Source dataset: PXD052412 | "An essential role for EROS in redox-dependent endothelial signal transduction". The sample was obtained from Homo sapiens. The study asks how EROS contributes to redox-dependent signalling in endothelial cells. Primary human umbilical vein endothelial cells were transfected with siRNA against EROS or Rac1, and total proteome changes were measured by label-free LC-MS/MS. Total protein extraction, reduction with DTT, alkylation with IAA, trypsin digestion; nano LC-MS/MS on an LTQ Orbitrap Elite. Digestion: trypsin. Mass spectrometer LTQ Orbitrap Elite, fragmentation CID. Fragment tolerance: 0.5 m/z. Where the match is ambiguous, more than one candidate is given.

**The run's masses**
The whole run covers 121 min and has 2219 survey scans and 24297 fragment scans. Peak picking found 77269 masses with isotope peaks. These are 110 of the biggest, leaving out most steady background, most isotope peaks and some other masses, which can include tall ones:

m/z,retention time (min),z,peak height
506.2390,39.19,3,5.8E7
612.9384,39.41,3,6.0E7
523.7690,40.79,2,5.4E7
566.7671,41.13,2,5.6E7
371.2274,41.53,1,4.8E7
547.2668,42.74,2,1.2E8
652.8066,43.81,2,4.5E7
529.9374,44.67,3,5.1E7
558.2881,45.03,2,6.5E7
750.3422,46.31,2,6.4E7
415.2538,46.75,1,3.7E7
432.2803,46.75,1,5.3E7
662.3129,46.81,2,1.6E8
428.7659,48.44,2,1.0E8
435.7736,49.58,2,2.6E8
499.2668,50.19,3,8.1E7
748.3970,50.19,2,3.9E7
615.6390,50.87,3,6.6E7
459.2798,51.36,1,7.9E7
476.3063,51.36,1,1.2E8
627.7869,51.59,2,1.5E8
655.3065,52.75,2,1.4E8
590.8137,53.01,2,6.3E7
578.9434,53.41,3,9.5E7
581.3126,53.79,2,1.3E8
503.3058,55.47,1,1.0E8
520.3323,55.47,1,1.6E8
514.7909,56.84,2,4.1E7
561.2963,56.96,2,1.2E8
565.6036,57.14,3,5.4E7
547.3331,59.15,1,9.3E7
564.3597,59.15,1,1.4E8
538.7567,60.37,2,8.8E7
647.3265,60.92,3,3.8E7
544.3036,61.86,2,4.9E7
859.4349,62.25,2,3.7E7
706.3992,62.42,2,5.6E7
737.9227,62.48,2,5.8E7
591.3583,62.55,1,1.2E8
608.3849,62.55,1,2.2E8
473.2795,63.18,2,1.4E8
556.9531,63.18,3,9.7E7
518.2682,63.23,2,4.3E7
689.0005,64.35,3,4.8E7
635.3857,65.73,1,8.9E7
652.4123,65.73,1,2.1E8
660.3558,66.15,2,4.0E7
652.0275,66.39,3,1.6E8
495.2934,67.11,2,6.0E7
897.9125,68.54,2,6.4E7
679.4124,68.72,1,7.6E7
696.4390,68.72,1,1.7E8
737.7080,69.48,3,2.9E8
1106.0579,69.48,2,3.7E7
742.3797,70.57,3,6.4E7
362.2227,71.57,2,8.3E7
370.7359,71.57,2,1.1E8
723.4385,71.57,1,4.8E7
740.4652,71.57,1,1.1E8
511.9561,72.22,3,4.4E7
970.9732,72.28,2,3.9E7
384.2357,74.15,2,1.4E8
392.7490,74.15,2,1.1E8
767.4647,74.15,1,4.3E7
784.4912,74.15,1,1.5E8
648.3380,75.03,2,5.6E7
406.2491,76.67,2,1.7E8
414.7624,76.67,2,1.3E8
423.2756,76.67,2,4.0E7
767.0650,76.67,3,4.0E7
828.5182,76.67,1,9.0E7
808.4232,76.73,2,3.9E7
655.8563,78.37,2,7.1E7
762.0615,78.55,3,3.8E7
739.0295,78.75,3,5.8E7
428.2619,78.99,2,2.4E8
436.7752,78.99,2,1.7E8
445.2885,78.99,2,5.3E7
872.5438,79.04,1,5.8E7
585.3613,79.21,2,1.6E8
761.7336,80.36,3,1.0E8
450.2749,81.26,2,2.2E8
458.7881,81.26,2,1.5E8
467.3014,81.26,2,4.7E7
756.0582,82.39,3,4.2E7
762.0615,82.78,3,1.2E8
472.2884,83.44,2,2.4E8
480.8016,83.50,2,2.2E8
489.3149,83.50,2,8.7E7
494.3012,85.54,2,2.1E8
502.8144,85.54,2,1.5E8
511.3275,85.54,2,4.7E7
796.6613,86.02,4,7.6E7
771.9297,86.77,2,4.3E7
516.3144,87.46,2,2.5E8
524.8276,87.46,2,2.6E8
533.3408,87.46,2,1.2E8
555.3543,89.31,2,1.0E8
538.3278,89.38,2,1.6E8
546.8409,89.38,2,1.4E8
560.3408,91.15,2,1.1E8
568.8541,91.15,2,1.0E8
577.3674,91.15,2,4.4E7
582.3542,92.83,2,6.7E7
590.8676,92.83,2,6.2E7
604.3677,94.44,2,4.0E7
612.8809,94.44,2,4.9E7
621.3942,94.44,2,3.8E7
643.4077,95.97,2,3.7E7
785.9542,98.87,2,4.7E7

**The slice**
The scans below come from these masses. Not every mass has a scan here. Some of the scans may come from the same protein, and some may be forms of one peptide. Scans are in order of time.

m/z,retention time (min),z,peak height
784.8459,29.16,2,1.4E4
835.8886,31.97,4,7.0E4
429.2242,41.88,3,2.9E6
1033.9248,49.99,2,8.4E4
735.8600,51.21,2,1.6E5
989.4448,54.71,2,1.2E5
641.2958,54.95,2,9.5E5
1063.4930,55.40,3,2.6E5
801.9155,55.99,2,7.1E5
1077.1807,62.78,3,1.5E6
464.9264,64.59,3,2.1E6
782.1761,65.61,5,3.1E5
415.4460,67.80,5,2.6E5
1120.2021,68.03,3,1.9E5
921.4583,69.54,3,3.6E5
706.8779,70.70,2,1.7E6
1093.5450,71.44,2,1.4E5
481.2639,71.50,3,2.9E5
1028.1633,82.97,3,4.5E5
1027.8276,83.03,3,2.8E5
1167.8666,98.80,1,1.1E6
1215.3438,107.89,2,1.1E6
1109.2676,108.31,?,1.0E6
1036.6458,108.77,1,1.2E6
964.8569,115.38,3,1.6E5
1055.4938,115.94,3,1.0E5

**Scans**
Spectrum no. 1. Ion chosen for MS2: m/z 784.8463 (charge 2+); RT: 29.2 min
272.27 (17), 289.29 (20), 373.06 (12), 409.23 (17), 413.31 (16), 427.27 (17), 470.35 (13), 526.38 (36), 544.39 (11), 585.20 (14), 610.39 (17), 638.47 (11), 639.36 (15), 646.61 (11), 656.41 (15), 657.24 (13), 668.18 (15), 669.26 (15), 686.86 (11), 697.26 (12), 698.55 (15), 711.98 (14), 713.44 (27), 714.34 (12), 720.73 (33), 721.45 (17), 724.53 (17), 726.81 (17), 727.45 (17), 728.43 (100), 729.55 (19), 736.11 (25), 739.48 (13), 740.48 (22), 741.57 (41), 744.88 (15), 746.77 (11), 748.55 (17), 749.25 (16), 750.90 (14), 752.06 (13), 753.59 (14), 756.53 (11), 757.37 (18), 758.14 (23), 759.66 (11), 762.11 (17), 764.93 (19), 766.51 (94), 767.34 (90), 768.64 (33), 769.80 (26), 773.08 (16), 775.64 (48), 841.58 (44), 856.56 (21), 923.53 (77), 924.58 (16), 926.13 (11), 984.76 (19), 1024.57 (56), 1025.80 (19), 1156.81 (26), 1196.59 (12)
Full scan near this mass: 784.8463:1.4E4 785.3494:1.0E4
Peak identities:
m/z 272.27: y2
m/z 413.31: b4
m/z 470.35: b5
m/z 585.20: b6
m/z 713.44: b8
m/z 714.34: b8+i
m/z 728.43: y6
m/z 729.55: y6+i
m/z 775.64: precursor-18^2
m/z 841.58: b9
m/z 856.56: y7
m/z 984.76: y9
m/z 1156.81: y11
m/z 1196.59: b12
Top candidate: DPAEGDGAQPEETPR 0.99
Protein: Neutral alpha-glucosidase AB (GANAB, Q14697)

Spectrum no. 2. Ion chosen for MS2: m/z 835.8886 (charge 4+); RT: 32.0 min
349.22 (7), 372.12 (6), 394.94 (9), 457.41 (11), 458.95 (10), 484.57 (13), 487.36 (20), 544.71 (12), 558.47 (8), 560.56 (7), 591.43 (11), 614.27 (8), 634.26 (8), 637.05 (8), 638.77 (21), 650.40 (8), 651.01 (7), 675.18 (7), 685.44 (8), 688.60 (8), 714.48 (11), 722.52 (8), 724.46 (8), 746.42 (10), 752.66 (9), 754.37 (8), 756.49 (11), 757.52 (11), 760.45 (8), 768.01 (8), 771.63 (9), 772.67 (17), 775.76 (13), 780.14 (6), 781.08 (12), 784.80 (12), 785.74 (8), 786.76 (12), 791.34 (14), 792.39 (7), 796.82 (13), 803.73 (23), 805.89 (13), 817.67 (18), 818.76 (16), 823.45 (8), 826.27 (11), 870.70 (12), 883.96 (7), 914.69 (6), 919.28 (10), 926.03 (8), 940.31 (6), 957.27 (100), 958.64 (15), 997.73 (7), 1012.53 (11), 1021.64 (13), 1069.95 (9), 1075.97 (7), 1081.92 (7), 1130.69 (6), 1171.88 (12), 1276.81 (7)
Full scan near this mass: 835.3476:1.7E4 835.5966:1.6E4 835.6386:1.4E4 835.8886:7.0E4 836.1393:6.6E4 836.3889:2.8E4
Peak identities:
m/z 372.12: b4
m/z 394.94: y7^2
m/z 650.40: b14^2
m/z 714.48: b15^2
m/z 957.27: y17^2
m/z 1075.97: y20-18^2
m/z 1276.81: b25^2
Top candidate: VSQGSKDPAEGDGAQPEETPRDGDKPEETQGK as its M+1 isotope 0.40
Protein: Neutral alpha-glucosidase AB (GANAB, Q14697), if the peptide is right

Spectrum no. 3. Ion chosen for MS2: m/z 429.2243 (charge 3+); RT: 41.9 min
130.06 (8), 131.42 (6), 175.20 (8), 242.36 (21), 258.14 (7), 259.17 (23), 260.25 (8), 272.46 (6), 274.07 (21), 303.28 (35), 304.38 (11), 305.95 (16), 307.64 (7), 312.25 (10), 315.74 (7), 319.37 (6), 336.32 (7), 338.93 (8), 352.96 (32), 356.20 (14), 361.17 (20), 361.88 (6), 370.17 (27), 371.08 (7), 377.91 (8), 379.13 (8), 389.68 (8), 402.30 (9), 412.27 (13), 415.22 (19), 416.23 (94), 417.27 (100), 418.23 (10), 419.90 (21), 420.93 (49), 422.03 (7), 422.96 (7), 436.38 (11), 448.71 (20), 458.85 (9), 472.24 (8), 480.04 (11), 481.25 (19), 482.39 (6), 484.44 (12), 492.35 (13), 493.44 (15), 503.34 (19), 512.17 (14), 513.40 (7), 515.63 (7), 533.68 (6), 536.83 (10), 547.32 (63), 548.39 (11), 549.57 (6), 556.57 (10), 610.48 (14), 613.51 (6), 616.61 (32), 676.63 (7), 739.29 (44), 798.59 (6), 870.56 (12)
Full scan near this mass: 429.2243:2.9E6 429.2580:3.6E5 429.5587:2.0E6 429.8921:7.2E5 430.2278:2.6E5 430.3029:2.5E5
Peak identities:
m/z 130.06: y1-17
m/z 274.07: a3
m/z 303.28: y2
m/z 305.95: y5^2
m/z 338.93: b6^2
m/z 416.23: y3
m/z 417.27: b4
m/z 418.23: b4+i
m/z 492.35: b9^2
m/z 610.48: y5
m/z 870.56: b8
Top candidate: GEDDKMPPLRK 0.95
Protein: Centrosome-associated protein 350 (CEP350, Q5VT06)

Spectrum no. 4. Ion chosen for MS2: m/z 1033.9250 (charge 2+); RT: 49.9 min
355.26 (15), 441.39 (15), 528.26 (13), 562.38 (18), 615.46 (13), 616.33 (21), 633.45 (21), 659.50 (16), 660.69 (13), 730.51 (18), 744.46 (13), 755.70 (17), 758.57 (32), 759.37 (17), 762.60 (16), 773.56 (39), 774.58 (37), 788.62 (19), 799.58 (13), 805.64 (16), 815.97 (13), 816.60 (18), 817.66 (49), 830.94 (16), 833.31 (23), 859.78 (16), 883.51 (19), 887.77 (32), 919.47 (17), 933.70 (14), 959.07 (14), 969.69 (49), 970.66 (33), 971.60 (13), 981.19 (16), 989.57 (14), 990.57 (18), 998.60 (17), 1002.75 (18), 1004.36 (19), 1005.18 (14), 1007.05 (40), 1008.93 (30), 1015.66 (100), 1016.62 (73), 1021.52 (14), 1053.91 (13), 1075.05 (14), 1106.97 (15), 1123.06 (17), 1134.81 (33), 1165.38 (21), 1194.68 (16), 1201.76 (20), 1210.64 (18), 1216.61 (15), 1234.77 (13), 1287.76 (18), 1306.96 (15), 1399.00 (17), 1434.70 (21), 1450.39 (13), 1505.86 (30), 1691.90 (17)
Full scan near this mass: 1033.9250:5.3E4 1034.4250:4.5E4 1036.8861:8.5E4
Peak identities:
m/z 562.38: y6
m/z 615.46: y7-18
m/z 616.33: y7-17
m/z 633.45: y7
m/z 744.46: y8-18
m/z 762.60: y8
m/z 805.64: b7
m/z 833.31: y9
m/z 933.70: b8
m/z 990.57: b9
m/z 1134.81: y12
m/z 1216.61: b11-18
m/z 1234.77: b11
m/z 1287.76: b12-18
m/z 1434.70: b13
m/z 1505.86: b14
m/z 1691.90: b16
Top candidate: TLWTSDTQGDEAEAGEGGEN 0.85
Protein: 14-3-3 protein zeta/delta (YWHAZ, P63104)

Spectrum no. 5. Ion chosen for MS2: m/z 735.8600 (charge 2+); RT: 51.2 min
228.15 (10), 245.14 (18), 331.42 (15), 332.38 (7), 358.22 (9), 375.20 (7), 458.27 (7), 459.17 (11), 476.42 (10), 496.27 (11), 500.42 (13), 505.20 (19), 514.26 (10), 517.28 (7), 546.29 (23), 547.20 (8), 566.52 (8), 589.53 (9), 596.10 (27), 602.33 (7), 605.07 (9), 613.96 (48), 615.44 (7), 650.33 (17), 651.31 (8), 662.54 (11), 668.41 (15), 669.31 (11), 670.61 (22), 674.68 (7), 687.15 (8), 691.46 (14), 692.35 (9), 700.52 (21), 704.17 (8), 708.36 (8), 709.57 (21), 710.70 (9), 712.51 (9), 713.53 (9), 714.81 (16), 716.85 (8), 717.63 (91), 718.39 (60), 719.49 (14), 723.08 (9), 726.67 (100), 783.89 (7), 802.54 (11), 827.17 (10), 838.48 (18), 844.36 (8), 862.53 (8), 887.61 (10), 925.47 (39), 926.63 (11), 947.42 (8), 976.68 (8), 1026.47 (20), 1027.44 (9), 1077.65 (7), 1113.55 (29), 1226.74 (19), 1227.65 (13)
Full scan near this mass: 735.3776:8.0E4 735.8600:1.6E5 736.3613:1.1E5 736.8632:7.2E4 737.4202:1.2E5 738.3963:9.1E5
Peak identities:
m/z 245.14: b2
m/z 358.22: b3
m/z 459.17: y4
m/z 546.29: y5 or b5
m/z 613.96: y11^2
m/z 615.44: b6-18
m/z 726.67: precursor-18^2
m/z 838.48: y7
m/z 925.47: y8
m/z 926.63: y8+i
m/z 1026.47: y9
m/z 1027.44: y9+i
m/z 1113.55: y10
m/z 1226.74: y11
Top candidate: LMLSTSEYSQSPK 0.99
Protein: TP53-binding protein 1 (TP53BP1, Q12888)

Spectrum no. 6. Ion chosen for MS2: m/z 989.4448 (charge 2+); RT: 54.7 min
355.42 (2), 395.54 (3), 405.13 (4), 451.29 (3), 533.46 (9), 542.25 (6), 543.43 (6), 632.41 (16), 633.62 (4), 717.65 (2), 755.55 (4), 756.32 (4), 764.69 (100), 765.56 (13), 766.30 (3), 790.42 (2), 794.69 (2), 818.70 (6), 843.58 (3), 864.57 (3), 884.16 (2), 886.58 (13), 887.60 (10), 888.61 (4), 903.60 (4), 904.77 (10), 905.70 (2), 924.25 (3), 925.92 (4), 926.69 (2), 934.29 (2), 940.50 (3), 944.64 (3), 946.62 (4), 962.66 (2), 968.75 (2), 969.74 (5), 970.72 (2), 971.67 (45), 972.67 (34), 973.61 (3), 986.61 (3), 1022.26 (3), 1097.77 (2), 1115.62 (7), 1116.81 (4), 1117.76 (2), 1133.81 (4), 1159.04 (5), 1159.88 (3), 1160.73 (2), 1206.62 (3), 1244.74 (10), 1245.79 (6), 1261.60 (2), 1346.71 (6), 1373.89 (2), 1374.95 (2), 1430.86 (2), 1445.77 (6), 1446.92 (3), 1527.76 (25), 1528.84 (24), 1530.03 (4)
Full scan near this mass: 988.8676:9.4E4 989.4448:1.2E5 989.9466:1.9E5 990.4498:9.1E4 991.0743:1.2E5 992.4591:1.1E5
Peak identities:
m/z 451.29: b4
m/z 533.46: y4
m/z 632.41: y5
m/z 764.69: y13^2
m/z 818.70: y6
m/z 864.57: y15^2
m/z 968.75: y8-18
m/z 986.61: y8
m/z 1097.77: y9-18
m/z 1115.62: y9
m/z 1116.81: y9+i
m/z 1244.74: y10
m/z 1245.79: y10+i
m/z 1346.71: b12
m/z 1373.89: y11
m/z 1374.95: y11+i
m/z 1430.86: y12
m/z 1445.77: b13
m/z 1446.92: b13+i
m/z 1527.76: y13
m/z 1528.84: y13+i
Top candidate: YSAEPGEEEPAWVQTER 0.99
Protein: Reticulocalbin-3 (RCN3, Q96D15)

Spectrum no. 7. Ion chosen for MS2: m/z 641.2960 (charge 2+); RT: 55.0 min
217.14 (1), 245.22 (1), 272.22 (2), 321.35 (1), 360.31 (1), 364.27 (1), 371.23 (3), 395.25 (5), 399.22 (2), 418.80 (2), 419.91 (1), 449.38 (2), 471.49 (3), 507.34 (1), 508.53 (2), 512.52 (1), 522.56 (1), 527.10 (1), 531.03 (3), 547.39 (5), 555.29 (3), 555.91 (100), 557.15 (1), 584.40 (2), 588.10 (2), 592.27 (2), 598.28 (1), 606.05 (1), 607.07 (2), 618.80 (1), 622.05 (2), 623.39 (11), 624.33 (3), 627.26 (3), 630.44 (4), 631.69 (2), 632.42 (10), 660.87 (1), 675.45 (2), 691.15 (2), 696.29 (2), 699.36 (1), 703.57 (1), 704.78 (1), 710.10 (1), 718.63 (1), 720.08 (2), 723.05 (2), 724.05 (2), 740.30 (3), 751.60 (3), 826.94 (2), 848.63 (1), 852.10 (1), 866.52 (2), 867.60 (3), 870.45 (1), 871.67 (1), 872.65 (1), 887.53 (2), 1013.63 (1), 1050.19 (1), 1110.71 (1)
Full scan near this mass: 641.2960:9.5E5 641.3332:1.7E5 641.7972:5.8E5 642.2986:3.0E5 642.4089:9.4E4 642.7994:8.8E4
Peak identities:
m/z 395.25: y3
m/z 555.91: y9^2
m/z 623.39: y5
m/z 624.33: y5+i
m/z 632.42: precursor-18^2
m/z 751.60: y6
m/z 866.52: y7
Top candidate: GNPFDQDIYGR 0.99
Protein: Serpin H1 (SERPINH1, P50454)

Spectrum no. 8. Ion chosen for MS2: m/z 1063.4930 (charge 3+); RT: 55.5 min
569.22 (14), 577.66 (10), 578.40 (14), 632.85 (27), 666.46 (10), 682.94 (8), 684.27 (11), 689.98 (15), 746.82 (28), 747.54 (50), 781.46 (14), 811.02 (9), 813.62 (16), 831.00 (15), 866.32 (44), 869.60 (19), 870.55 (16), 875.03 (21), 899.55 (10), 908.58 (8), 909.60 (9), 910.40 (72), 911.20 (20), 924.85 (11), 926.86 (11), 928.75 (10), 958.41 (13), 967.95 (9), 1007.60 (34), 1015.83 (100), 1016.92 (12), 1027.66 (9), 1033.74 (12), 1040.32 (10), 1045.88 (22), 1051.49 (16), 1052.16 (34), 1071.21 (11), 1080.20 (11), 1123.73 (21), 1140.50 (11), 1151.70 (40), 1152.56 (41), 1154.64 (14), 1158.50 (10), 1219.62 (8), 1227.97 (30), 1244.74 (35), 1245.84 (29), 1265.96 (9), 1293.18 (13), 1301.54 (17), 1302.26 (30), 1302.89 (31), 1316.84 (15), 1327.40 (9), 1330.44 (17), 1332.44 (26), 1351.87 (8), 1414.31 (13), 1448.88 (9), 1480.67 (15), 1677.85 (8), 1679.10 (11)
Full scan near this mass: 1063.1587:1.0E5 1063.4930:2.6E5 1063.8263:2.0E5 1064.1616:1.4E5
Peak identities:
m/z 569.22: b5-17
m/z 684.27: y6-17
m/z 746.82: y14^2
m/z 811.02: y15^2
m/z 875.03: y16^2
m/z 910.40: y17^2
m/z 1015.83: y19^2
m/z 1040.32: y9
m/z 1045.88: b19^2
m/z 1140.50: b10-18
m/z 1151.70: y22^2
m/z 1154.64: y11
m/z 1158.50: b10
m/z 1244.74: y23^2
m/z 1301.54: y24^2
Top candidate: QTNNQNWGSQPIAQQPLQGGDHSGNYGYK as its M+1 isotope 0.90
Protein: Heterogeneous nuclear ribonucleoprotein Q (SYNCRIP, O60506)

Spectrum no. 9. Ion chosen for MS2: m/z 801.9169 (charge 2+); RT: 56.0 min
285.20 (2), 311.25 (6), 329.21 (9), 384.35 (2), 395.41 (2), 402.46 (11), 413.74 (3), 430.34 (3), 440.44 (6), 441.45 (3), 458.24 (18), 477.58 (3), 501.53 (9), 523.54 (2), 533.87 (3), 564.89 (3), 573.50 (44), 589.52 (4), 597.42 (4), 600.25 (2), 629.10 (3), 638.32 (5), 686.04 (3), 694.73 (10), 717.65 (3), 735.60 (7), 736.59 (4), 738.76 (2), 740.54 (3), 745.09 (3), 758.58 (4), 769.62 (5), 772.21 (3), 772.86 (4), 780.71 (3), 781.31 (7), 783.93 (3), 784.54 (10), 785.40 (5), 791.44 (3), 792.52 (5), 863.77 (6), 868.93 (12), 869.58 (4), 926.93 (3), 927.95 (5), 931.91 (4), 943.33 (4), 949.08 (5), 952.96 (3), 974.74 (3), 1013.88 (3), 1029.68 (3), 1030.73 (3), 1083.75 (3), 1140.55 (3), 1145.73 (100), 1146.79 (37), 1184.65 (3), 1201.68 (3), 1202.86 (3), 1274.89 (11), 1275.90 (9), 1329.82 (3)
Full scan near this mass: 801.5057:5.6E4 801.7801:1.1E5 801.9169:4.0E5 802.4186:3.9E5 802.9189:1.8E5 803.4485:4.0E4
Peak identities:
m/z 311.25: b3-18
m/z 329.21: b3
m/z 384.35: y3-18
m/z 402.46: y3
m/z 430.34: a4
m/z 440.44: b4-18
m/z 458.24: b4
m/z 501.53: y4
m/z 573.50: y10^2
m/z 694.73: y12^2
m/z 717.65: y6-18
m/z 735.60: y6
m/z 736.59: y6+i
m/z 740.54: b7
m/z 745.09: y13^2
m/z 863.77: y7
m/z 974.74: y8-17
m/z 1030.73: y9-18
m/z 1145.73: y10
m/z 1146.79: y10+i
m/z 1184.65: b11-17
m/z 1201.68: b11
m/z 1274.89: y11
m/z 1275.90: y11+i
m/z 1329.82: b12
Top candidate: NTIEPGQQSFVQVR 0.99
Protein: Endoglin (ENG, P17813)

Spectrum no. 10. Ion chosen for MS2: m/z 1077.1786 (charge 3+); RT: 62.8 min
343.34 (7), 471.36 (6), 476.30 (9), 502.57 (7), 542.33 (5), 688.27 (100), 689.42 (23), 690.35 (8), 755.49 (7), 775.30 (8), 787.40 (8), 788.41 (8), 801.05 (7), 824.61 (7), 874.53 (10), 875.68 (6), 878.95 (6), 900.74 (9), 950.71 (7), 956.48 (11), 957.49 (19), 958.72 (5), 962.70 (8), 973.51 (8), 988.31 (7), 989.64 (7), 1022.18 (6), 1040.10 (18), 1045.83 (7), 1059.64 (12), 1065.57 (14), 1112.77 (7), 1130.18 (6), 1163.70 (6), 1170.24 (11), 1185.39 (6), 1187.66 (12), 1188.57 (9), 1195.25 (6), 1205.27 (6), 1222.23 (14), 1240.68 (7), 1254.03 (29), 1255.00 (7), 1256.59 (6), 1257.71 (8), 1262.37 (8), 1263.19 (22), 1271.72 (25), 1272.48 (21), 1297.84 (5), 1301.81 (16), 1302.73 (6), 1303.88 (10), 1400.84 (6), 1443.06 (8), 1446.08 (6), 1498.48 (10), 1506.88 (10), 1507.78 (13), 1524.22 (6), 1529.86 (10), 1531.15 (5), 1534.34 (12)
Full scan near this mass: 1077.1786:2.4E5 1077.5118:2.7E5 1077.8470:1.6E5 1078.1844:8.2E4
Peak identities:
m/z 476.30: y4
m/z 688.27: y6
m/z 689.42: y6+i
m/z 755.49: b6-18
m/z 787.40: y7
m/z 874.53: y8
m/z 875.68: y8+i
m/z 878.95: y16^2
m/z 973.51: b8
m/z 1022.18: b18^2
m/z 1112.77: b20-18^2
m/z 1187.66: y11
m/z 1188.57: y11+i
m/z 1222.23: b22^2
m/z 1240.68: b11-17
m/z 1257.71: b11
m/z 1271.72: b23^2
m/z 1301.81: y12
m/z 1302.73: y12+i
m/z 1400.84: y13
m/z 1506.88: b27^2
m/z 1529.86: y14
Top candidate: QKQ[+0.9840]EEESLGQVTDQVEVNAQNSVPDEEAK 0.30; else QKQEEESLGQVTDQVEVNAQNSVPDEEAK as its M+1 isotope 0.30; else Q[+0.9840]KQEEESLGQVTDQVEVNAQNSVPDEEAK 0.25
Protein: Caldesmon (CALD1, Q05682), if the peptide is right

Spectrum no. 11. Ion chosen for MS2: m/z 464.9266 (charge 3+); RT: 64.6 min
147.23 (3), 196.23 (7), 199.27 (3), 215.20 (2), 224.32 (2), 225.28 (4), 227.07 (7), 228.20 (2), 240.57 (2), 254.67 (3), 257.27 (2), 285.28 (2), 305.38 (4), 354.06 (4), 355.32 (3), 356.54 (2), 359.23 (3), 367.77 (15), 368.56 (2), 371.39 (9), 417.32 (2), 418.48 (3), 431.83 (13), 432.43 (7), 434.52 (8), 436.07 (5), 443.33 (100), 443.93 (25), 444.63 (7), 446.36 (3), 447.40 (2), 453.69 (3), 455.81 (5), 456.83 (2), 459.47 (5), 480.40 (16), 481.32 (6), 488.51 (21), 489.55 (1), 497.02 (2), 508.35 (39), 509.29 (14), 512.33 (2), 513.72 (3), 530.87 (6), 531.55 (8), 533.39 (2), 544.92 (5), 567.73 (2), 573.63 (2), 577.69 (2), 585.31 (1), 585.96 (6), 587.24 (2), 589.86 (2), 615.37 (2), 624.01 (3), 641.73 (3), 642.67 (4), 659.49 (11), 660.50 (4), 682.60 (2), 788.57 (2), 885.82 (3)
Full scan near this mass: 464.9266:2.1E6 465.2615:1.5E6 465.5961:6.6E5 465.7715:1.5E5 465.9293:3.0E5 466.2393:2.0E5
Peak identities:
m/z 147.23: y1
m/z 215.20: b2
m/z 434.52: b8-18^2
m/z 443.33: b8^2
m/z 508.35: y4
m/z 509.29: y4+i
m/z 589.86: y10^2
m/z 624.01: b11^2
Top candidate: DVTLDLVELTFK 0.35
Protein: GATOR1 complex protein DEPDC5 (DEPDC5, O75140), if the peptide is right

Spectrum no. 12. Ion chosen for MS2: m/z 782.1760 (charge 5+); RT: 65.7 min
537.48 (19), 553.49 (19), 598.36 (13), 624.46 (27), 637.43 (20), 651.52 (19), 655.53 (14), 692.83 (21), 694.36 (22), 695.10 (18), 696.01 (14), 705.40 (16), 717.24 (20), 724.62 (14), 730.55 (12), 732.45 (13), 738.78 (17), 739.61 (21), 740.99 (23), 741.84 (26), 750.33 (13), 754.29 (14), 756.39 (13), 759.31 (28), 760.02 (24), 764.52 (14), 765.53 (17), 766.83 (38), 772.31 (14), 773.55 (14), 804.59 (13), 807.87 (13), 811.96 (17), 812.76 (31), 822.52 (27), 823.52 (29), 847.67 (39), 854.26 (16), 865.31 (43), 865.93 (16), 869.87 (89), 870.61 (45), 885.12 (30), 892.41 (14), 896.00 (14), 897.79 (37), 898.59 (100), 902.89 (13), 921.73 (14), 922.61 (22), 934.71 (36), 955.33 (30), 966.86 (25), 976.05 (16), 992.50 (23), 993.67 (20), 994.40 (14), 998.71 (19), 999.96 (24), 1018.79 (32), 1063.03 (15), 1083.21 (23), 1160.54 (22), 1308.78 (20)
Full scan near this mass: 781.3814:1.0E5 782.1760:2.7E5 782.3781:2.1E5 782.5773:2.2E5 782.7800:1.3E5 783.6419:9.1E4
Peak identities:
m/z 537.48: y9^2
m/z 651.52: y11^2
m/z 694.36: y6
m/z 754.29: b7-18
m/z 772.31: b7
m/z 822.52: y7
m/z 847.67: y15^2
m/z 999.96: b18^2
m/z 1018.79: y18^2
m/z 1083.21: y19^2
Top candidate: ATEEPEDVRSEAALDQEQITAAYSVEHNQLEAHPK as its M+1 isotope 0.85
Protein: Protein PRRC2C (PRRC2C, Q9Y520)

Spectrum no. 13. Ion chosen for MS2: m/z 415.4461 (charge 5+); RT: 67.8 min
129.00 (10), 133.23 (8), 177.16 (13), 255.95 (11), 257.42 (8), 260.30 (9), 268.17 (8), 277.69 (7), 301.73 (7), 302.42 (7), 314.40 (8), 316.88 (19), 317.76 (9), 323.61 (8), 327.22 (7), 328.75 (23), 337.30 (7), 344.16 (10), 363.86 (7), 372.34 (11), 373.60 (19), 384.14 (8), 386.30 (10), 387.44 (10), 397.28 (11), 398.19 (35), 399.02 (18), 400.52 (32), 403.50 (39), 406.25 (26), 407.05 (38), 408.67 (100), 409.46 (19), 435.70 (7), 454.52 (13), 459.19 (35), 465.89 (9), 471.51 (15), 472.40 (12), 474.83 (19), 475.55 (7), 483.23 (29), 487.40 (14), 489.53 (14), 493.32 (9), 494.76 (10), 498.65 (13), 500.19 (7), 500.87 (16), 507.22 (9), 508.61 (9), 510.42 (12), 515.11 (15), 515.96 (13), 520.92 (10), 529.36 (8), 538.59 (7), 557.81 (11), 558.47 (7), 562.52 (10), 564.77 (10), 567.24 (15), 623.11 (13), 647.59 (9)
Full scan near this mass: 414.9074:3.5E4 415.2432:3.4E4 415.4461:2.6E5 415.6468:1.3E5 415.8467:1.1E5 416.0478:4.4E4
Peak identities:
m/z 260.30: y2
m/z 471.51: b7^2
m/z 474.83: y8^2
m/z 493.32: y4-17
m/z 510.42: y4
Top candidate: KKQEWIQAIHSTIHLLK 0.99
Protein: Switch-associated protein 70 (SWAP70, Q9UH65)

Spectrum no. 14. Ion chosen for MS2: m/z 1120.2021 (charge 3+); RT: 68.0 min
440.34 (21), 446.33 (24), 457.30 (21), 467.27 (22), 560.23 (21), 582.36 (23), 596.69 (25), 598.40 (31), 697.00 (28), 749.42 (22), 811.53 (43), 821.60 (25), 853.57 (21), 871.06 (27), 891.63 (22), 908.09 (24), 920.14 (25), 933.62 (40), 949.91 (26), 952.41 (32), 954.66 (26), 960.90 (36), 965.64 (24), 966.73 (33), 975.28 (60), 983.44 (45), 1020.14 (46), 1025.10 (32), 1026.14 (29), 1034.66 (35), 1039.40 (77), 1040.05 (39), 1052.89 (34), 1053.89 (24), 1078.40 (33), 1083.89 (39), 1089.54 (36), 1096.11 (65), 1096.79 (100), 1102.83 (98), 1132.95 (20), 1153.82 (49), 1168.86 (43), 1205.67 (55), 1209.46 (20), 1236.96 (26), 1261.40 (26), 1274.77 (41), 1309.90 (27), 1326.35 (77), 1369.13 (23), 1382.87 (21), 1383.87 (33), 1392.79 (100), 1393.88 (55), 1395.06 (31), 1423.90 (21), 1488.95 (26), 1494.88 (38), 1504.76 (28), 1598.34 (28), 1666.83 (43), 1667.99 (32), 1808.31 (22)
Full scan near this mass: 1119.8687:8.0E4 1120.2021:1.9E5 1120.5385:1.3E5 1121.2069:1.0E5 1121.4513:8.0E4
Peak identities:
m/z 467.27: a4
m/z 811.53: y7
m/z 821.60: b7
m/z 853.57: b15-18^2
m/z 983.44: b17^2
m/z 1083.89: y19^2
m/z 1096.11: b19^2
m/z 1153.82: b20^2
m/z 1168.86: y10
m/z 1205.67: y21^2
m/z 1209.46: b21-18^2
m/z 1274.77: b22^2
m/z 1326.35: y23^2
m/z 1504.76: y13-17
m/z 1666.83: b14
m/z 1667.99: b14+i
Top candidate: LEHDVNIQFPDKDDGNQPQDQ[+0.9840]ITITGYEK 0.35; else LEHDVNIQFPDKDDGNQPQDQITITGYEK as its M+1 isotope 0.25; else LEHDVNIQFPDKDDGNQPQ[+0.9840]DQITITGYEK 0.10; else LEHDVNIQFPDKDDGN[+0.9840]QPQDQITITGYEK 0.10
Protein: Vigilin (HDLBP, Q00341), if the peptide is right

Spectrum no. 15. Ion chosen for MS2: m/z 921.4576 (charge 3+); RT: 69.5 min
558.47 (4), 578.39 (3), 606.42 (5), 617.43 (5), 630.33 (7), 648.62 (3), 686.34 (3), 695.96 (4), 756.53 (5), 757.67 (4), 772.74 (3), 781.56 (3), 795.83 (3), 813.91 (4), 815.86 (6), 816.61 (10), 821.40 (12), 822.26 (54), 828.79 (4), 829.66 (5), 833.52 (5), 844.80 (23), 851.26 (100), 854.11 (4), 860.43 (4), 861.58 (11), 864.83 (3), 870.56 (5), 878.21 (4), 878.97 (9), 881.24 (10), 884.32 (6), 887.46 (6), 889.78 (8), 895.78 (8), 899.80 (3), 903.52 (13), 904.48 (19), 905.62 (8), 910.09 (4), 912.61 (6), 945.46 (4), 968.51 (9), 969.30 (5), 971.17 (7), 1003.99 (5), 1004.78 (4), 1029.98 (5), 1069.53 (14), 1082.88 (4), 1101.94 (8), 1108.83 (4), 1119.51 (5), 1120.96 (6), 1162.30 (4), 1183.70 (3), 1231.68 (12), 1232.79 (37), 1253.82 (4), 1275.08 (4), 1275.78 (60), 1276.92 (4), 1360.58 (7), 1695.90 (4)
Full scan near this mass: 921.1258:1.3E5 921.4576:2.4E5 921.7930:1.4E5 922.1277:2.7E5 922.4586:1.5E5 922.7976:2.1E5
Peak identities:
m/z 695.96: y12^2
m/z 756.53: b7
m/z 795.83: y14^2
m/z 844.80: y23-18^3
m/z 860.43: y15^2
m/z 887.46: y8
m/z 968.51: y17^2
m/z 1003.99: y18^2
m/z 1183.70: y21^2
m/z 1275.78: y23^2
Top candidate: LVSPETEASEESLQFN[+0.9840]LEKPATGER 0.30; else LVSPETEASEESLQ[+0.9840]FNLEKPATGER 0.10
The site of the modification is ambiguous.
Protein: TP53-binding protein 1 (TP53BP1, Q12888), if the peptide is right

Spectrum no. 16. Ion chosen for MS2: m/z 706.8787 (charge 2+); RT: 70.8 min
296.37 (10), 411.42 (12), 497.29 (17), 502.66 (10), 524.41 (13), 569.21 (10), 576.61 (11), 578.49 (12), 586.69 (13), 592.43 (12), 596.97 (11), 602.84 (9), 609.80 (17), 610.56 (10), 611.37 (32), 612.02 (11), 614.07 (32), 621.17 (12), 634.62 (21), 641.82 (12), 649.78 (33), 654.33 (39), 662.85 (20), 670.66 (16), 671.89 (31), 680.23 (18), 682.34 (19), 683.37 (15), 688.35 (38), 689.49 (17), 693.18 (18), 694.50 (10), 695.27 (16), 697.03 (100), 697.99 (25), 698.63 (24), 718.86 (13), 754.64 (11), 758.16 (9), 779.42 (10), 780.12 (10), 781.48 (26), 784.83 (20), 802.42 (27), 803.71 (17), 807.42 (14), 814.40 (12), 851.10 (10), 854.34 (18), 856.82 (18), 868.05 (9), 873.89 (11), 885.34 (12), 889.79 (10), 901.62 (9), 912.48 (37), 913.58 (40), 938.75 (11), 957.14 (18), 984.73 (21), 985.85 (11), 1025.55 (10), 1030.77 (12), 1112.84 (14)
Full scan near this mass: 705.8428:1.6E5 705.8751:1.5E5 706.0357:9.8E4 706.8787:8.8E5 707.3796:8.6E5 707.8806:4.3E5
Peak identities:
m/z 524.41: y4
m/z 611.37: y5
m/z 614.07: y11^2
m/z 654.33: y12-18^2
m/z 682.34: y6
m/z 781.48: y7
m/z 802.42: b8
m/z 912.48: y8
m/z 1025.55: y9
Top candidate: SVNSLMVASLTYK 0.99
Protein: Tumor necrosis factor ligand superfamily member 4 (TNFSF4, P23510)

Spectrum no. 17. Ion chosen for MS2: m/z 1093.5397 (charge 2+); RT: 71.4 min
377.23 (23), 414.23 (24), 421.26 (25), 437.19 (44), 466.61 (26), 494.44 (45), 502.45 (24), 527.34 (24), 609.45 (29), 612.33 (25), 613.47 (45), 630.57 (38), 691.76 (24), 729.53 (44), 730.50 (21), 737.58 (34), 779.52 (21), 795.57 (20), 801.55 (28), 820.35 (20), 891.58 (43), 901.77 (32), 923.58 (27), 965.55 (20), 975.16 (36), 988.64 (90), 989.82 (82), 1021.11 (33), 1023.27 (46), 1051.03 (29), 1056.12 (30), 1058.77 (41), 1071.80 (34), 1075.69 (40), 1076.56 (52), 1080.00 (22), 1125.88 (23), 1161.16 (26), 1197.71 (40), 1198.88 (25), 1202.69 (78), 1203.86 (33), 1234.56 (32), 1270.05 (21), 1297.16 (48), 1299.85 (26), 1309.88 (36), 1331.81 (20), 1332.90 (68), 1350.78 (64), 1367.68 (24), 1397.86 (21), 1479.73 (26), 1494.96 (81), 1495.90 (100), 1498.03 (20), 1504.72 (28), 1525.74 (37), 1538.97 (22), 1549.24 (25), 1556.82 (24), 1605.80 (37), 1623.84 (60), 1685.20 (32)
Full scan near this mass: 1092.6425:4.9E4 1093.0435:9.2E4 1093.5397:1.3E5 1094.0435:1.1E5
Peak identities:
m/z 502.45: y4
m/z 612.33: y5-18
m/z 630.57: y5
m/z 729.53: y6
m/z 730.50: y6+i
m/z 901.77: y8
m/z 965.55: b9-18
m/z 988.64: y9
m/z 1197.71: b11
m/z 1198.88: b11+i
m/z 1202.69: y11
m/z 1203.86: y11+i
m/z 1331.81: y12
m/z 1367.68: b13-18
m/z 1494.96: y13
Top candidate: YAGSALQYEDVSTAVQNLQK as its M+1 isotope 0.30; else YAGSALQ[+0.9840]YEDVSTAVQNLQK 0.25
Protein: Vacuolar protein sorting-associated protein VTA1 homolog (VTA1, Q9NP79), if the peptide is right

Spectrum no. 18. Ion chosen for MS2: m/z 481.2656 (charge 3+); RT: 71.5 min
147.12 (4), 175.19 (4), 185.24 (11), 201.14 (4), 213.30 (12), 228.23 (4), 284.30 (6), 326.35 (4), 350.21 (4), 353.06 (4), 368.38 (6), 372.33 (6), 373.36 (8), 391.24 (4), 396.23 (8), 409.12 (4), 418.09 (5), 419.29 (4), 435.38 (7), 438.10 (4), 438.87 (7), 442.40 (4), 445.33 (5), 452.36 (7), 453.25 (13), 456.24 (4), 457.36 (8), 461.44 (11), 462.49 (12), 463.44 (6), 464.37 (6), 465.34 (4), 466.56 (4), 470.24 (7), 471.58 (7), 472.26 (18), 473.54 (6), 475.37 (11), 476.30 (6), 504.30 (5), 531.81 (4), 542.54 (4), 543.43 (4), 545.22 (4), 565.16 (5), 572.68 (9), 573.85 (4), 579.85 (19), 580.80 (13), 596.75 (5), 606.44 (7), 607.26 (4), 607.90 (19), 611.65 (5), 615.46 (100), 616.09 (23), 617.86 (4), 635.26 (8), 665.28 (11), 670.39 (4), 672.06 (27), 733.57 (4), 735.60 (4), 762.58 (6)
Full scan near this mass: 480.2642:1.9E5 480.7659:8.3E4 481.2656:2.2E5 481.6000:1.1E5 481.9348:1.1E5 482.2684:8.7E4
Peak identities:
m/z 147.12: y1
m/z 185.24: a2
m/z 213.30: b2
m/z 475.37: precursor-18^3
m/z 579.85: y9^2
m/z 615.46: y10^2
m/z 672.06: y11^2
Top candidate: VLAPWITETHFK 0.98
Protein: Receptor-type tyrosine-protein phosphatase beta (PTPRB, P23467)

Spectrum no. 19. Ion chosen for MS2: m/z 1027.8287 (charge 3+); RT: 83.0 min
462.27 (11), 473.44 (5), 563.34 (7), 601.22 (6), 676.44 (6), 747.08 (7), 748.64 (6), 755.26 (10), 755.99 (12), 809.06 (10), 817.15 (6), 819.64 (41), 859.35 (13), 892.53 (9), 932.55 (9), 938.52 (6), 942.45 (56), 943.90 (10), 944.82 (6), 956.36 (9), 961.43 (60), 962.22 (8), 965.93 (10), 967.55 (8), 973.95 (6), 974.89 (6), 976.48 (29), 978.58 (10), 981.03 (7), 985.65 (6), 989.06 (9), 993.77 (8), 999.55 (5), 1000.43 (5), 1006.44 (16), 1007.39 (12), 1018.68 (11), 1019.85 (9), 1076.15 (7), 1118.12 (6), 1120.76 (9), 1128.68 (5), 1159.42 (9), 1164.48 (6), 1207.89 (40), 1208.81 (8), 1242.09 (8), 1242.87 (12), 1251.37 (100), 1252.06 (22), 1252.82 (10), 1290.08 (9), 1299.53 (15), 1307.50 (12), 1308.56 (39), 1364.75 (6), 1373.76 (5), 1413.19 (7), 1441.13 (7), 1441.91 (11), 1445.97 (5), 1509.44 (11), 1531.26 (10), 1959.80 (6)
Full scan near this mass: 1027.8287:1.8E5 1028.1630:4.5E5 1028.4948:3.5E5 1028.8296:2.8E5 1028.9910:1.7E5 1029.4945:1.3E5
Peak identities:
m/z 563.34: b6-18
m/z 755.26: b8
m/z 819.64: y13^2
m/z 892.53: y7
m/z 932.55: y15^2
m/z 942.45: y24^3
m/z 956.36: b18^2
m/z 961.43: y25^3
m/z 1006.44: y16^2
m/z 1120.76: y18^2
m/z 1164.48: y19^2
m/z 1207.89: y20^2
m/z 1242.09: y21-18^2
m/z 1251.37: y21^2
m/z 1252.06: b23-17^2 or b23-18^2
m/z 1307.50: y22^2
m/z 1441.13: y25^2
m/z 1509.44: y12
Top candidate: SIGPLLSSSDNFLLKPQNYDNSEEEER 0.99
Protein: Adhesion G protein-coupled receptor L4 (ADGRL4, Q9HBW9)

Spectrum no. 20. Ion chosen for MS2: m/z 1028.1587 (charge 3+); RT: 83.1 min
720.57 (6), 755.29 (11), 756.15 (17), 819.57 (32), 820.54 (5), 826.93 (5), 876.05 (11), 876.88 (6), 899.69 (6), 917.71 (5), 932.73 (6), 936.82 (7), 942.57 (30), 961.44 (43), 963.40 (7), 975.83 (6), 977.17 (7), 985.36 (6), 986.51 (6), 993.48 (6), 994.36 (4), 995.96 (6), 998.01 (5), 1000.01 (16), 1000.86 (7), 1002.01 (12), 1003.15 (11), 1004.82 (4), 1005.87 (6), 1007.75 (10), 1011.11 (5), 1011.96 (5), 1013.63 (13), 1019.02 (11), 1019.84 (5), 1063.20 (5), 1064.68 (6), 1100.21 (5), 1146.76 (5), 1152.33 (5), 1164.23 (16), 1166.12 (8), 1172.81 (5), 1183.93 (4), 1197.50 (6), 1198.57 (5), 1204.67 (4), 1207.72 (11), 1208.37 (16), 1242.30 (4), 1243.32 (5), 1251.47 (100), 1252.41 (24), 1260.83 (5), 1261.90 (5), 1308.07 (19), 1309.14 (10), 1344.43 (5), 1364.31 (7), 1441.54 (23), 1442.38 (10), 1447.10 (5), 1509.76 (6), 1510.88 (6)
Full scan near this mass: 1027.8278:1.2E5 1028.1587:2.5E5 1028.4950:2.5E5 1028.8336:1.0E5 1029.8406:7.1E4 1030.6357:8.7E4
Peak identities:
m/z 755.29: b8 or y12^2
m/z 819.57: y13^2
m/z 876.05: y14^2
m/z 942.57: y24^3
m/z 961.44: y25^3
m/z 1208.37: y20^2
m/z 1251.47: y21^2
m/z 1308.07: y22^2
m/z 1441.54: y25^2
Top candidate: SIGPLLSSSDN[+0.9840]FLLKPQNYDNSEEEER 0.35; else SIGPLLSSSDNFLLKPQN[+0.9840]YDNSEEEER 0.25; else SIGPLLSSSDNFLLKPQNYDN[+0.9840]SEEEER 0.05; else SIGPLLSSSDNFLLKPQ[+0.9840]NYDNSEEEER 0.05
The site of the modification is ambiguous.
Protein: Adhesion G protein-coupled receptor L4 (ADGRL4, Q9HBW9), if the peptide is right

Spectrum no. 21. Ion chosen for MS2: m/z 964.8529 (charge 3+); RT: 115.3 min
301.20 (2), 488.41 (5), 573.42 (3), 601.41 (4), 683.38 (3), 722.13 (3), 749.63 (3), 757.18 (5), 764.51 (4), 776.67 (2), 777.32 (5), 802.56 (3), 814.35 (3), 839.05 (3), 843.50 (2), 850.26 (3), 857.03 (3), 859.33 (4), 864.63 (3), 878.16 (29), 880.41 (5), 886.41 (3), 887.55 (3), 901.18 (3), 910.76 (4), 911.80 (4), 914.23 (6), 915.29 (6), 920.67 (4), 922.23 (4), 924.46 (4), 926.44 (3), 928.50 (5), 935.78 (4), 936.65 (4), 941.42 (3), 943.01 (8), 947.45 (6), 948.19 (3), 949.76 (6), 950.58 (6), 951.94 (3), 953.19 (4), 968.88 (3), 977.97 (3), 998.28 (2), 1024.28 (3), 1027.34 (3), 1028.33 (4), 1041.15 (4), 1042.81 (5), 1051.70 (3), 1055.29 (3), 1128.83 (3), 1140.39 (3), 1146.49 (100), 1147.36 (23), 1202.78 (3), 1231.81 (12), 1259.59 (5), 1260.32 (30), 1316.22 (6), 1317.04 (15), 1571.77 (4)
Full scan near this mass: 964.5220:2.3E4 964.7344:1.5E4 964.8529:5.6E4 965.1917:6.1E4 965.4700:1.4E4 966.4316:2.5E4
Peak identities:
m/z 601.41: b6
m/z 878.16: y24^3
m/z 1041.15: y18^2
m/z 1146.49: y20^2
m/z 1231.81: y22^2
m/z 1260.32: y23^2
m/z 1317.04: y24^2 or b24^2
Top candidate: LFIGGLPNYLN[+0.9840]DDQVKELLTSFGPLK 0.45; else LFIGGLPNYLNDDQ[+0.9840]VKELLTSFGPLK 0.25; else LFIGGLPN[+0.9840]YLNDDQVKELLTSFGPLK 0.10
The site of the modification is ambiguous.
Protein: Splicing factor U2AF 65 kDa subunit (U2AF2, P26368)

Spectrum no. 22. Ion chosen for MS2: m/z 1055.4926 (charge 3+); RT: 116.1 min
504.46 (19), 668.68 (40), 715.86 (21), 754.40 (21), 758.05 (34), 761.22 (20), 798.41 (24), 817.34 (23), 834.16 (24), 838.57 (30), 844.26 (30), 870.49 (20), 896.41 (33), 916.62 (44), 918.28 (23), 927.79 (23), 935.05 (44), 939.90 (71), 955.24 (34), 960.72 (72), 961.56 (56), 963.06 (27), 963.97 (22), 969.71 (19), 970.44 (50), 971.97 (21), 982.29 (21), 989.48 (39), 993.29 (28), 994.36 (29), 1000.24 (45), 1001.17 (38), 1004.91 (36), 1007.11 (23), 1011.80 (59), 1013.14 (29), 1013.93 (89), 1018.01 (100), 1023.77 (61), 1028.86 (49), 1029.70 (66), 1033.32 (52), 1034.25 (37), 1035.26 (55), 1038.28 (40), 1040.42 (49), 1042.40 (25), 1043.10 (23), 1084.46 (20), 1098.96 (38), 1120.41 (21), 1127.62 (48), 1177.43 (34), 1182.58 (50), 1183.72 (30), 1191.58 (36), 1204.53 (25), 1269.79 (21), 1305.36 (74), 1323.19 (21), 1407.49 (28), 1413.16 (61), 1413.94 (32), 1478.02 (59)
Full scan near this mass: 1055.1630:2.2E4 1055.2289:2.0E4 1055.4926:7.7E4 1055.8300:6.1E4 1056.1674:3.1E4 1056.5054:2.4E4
Peak identities:
m/z 504.46: y8^2
m/z 715.86: y13-18^2
m/z 870.49: y22^3
m/z 896.41: y16^2
m/z 935.05: b16-18^2
m/z 989.48: y17^2
m/z 1013.14: b18-18^2
m/z 1018.01: y26^3
m/z 1040.42: b9
m/z 1127.62: y19^2
m/z 1191.58: y20^2
m/z 1204.53: y10-17
m/z 1305.36: y22^2
m/z 1413.16: y24^2
m/z 1478.02: y25^2
Top candidate: LPESENLQEFWDN[+0.9840]LIGGVDMVTDDDRR 0.40
Protein: Fatty acid synthase (FASN, P49327), if the peptide is right

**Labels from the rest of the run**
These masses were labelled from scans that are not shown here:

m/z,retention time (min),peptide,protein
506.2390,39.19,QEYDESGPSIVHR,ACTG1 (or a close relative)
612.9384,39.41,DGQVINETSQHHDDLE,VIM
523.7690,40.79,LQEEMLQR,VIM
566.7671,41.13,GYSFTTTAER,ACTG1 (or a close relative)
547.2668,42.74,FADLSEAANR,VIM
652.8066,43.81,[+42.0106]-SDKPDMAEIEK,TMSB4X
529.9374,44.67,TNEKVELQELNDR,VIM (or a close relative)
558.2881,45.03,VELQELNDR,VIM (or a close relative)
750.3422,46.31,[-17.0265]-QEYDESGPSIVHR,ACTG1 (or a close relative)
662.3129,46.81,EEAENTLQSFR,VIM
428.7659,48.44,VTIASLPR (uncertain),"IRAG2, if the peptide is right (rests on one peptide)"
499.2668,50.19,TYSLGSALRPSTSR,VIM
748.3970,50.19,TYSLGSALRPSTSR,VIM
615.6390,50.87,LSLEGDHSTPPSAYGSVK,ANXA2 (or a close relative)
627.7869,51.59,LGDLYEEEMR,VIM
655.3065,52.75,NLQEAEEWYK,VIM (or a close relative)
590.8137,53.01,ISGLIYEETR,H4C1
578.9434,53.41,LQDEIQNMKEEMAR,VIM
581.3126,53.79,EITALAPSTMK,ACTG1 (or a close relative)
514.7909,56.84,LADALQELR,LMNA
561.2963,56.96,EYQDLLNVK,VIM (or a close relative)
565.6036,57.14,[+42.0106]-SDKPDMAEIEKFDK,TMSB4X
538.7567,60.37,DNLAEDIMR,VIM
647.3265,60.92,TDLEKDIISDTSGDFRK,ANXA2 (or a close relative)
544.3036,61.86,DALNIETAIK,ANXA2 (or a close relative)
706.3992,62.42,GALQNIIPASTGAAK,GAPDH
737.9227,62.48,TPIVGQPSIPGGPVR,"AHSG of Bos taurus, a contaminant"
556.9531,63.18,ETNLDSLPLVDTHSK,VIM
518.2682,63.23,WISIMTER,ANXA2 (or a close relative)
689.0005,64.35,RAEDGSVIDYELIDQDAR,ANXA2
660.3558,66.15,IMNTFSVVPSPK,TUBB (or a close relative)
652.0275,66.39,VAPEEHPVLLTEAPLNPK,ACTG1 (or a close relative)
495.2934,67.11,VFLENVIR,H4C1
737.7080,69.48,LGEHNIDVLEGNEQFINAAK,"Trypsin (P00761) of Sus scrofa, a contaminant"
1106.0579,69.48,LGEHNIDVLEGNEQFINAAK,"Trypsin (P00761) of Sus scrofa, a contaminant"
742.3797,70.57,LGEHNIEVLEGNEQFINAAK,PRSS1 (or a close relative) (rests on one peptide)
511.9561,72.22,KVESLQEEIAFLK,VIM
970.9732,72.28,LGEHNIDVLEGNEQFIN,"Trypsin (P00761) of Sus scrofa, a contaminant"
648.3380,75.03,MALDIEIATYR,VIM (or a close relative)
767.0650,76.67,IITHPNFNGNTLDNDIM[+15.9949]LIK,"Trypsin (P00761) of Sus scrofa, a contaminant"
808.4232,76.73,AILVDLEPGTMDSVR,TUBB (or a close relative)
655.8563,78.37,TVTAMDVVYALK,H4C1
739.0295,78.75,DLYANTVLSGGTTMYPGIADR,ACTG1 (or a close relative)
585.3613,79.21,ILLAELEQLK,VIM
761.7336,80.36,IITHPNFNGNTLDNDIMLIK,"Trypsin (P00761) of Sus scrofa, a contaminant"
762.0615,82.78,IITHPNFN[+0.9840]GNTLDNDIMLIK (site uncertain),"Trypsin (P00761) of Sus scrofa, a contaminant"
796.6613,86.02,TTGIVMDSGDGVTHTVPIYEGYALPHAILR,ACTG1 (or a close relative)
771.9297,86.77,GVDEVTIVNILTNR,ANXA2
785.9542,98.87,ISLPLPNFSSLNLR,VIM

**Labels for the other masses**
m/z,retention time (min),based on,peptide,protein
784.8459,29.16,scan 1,DPAEGDGAQPEETPR,GANAB
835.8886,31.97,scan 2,VSQGSKDPAEGDGAQPEETPRDGDKPEETQGK as its M+1 isotope (only a guess),"GANAB, if the peptide is right"
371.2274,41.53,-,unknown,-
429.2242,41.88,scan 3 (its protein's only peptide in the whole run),GEDDKMPPLRK,CEP350 (rests on one peptide)
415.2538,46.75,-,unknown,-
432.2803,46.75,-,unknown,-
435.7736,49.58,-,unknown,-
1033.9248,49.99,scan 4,TLWTSDTQGDEAEAGEGGEN,YWHAZ
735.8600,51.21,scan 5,LMLSTSEYSQSPK,TP53BP1
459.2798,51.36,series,"likely an ethoxylated polymer, in a series 44.026 Da apart in neutral mass",-
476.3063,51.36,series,"likely an ethoxylated polymer, in a series 44.026 Da apart in neutral mass",-
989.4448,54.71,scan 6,YSAEPGEEEPAWVQTER,RCN3
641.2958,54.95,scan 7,GNPFDQDIYGR,SERPINH1
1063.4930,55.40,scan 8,QTNNQNWGSQPIAQQPLQGGDHSGNYGYK as its M+1 isotope,SYNCRIP
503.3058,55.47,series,"likely an ethoxylated polymer, in a series 44.026 Da apart in neutral mass",-
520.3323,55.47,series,"likely an ethoxylated polymer, in a series 44.026 Da apart in neutral mass",-
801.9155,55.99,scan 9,NTIEPGQQSFVQVR,ENG
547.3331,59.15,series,"likely an ethoxylated polymer, in a series 44.026 Da apart in neutral mass",-
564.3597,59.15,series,"likely an ethoxylated polymer, in a series 44.026 Da apart in neutral mass",-
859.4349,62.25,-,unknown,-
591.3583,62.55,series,"likely an ethoxylated polymer, in a series 44.026 Da apart in neutral mass",-
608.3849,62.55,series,"likely an ethoxylated polymer, in a series 44.026 Da apart in neutral mass",-
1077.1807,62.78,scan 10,QKQ[+0.9840]EEESLGQVTDQVEVNAQNSVPDEEAK (only a guess),"CALD1, if the peptide is right"
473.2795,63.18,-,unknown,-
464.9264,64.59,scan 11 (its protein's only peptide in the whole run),DVTLDLVELTFK (only a guess),"DEPDC5, if the peptide is right (rests on one peptide)"
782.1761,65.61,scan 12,ATEEPEDVRSEAALDQEQITAAYSVEHNQLEAHPK as its M+1 isotope,PRRC2C
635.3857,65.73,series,"likely an ethoxylated polymer, in a series 44.026 Da apart in neutral mass",-
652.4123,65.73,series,"likely an ethoxylated polymer, in a series 44.026 Da apart in neutral mass",-
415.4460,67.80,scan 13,KKQEWIQAIHSTIHLLK,SWAP70
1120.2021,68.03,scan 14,LEHDVNIQFPDKDDGNQPQDQ[+0.9840]ITITGYEK (only a guess),"HDLBP, if the peptide is right"
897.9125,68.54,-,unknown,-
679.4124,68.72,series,"likely an ethoxylated polymer, in a series 44.026 Da apart in neutral mass",-
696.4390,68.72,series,"likely an ethoxylated polymer, in a series 44.026 Da apart in neutral mass",-
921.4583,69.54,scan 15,LVSPETEASEESLQFN[+0.9840]LEKPATGER (only a guess),"TP53BP1, if the peptide is right"
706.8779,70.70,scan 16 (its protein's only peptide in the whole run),SVNSLMVASLTYK,TNFSF4 (rests on one peptide)
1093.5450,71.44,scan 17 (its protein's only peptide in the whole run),YAGSALQYEDVSTAVQNLQK as its M+1 isotope (only a guess),"VTA1, if the peptide is right (rests on one peptide)"
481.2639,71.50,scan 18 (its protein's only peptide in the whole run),VLAPWITETHFK,PTPRB (rests on one peptide)
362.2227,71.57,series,"likely an ethoxylated polymer, in a series 44.026 Da apart in neutral mass",-
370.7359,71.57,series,"likely an ethoxylated polymer, in a series 44.026 Da apart in neutral mass",-
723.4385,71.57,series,"likely an ethoxylated polymer, in a series 44.026 Da apart in neutral mass",-
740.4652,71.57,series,"likely an ethoxylated polymer, in a series 44.026 Da apart in neutral mass",-
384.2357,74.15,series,"likely an ethoxylated polymer, in a series 44.026 Da apart in neutral mass",-
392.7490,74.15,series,"likely an ethoxylated polymer, in a series 44.026 Da apart in neutral mass",-
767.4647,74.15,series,"likely an ethoxylated polymer, in a series 44.026 Da apart in neutral mass",-
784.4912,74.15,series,"likely an ethoxylated polymer, in a series 44.026 Da apart in neutral mass",-
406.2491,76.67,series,"likely an ethoxylated polymer, in a series 44.026 Da apart in neutral mass",-
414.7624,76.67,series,"likely an ethoxylated polymer, in a series 44.026 Da apart in neutral mass",-
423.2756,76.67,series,"likely an ethoxylated polymer, in a series 44.026 Da apart in neutral mass",-
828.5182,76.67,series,"likely an ethoxylated polymer, in a series 44.026 Da apart in neutral mass",-
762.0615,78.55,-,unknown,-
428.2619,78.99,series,"likely an ethoxylated polymer, in a series 44.026 Da apart in neutral mass",-
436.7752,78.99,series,"likely an ethoxylated polymer, in a series 44.026 Da apart in neutral mass",-
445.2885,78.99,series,"likely an ethoxylated polymer, in a series 44.026 Da apart in neutral mass",-
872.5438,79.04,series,"likely an ethoxylated polymer, in a series 44.026 Da apart in neutral mass",-
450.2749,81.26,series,"likely an ethoxylated polymer, in a series 44.026 Da apart in neutral mass",-
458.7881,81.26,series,"likely an ethoxylated polymer, in a series 44.026 Da apart in neutral mass",-
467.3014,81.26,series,"likely an ethoxylated polymer, in a series 44.026 Da apart in neutral mass",-
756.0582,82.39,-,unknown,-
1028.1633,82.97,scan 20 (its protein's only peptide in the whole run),SIGPLLSSSDN[+0.9840]FLLKPQNYDNSEEEER (only a guess),"ADGRL4, if the peptide is right (rests on one peptide)"
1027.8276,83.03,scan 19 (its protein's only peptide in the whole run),SIGPLLSSSDNFLLKPQNYDNSEEEER,ADGRL4 (rests on one peptide)
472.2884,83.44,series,"likely an ethoxylated polymer, in a series 44.026 Da apart in neutral mass",-
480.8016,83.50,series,"likely an ethoxylated polymer, in a series 44.026 Da apart in neutral mass",-
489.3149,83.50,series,"likely an ethoxylated polymer, in a series 44.026 Da apart in neutral mass",-
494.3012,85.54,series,"likely an ethoxylated polymer, in a series 44.026 Da apart in neutral mass",-
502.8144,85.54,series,"likely an ethoxylated polymer, in a series 44.026 Da apart in neutral mass",-
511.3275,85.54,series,"likely an ethoxylated polymer, in a series 44.026 Da apart in neutral mass",-
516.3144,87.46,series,"likely an ethoxylated polymer, in a series 44.026 Da apart in neutral mass",-
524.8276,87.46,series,"likely an ethoxylated polymer, in a series 44.026 Da apart in neutral mass",-
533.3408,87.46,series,"likely an ethoxylated polymer, in a series 44.026 Da apart in neutral mass",-
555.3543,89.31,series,"likely an ethoxylated polymer, in a series 44.026 Da apart in neutral mass",-
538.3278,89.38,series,"likely an ethoxylated polymer, in a series 44.026 Da apart in neutral mass",-
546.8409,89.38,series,"likely an ethoxylated polymer, in a series 44.026 Da apart in neutral mass",-
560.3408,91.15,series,"likely an ethoxylated polymer, in a series 44.026 Da apart in neutral mass",-
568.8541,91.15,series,"likely an ethoxylated polymer, in a series 44.026 Da apart in neutral mass",-
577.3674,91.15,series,"likely an ethoxylated polymer, in a series 44.026 Da apart in neutral mass",-
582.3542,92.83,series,"likely an ethoxylated polymer, in a series 44.026 Da apart in neutral mass",-
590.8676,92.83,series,"likely an ethoxylated polymer, in a series 44.026 Da apart in neutral mass",-
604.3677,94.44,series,"likely an ethoxylated polymer, in a series 44.026 Da apart in neutral mass",-
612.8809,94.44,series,"likely an ethoxylated polymer, in a series 44.026 Da apart in neutral mass",-
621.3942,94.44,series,"likely an ethoxylated polymer, in a series 44.026 Da apart in neutral mass",-
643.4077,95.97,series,"likely an ethoxylated polymer, in a series 44.026 Da apart in neutral mass",-
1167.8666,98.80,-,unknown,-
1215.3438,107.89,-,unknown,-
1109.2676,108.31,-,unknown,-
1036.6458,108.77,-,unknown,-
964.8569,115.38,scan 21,LFIGGLPNYLN[+0.9840]DDQVKELLTSFGPLK (site uncertain),U2AF2
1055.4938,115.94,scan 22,LPESENLQEFWDN[+0.9840]LIGGVDMVTDDDRR (only a guess),"FASN, if the peptide is right"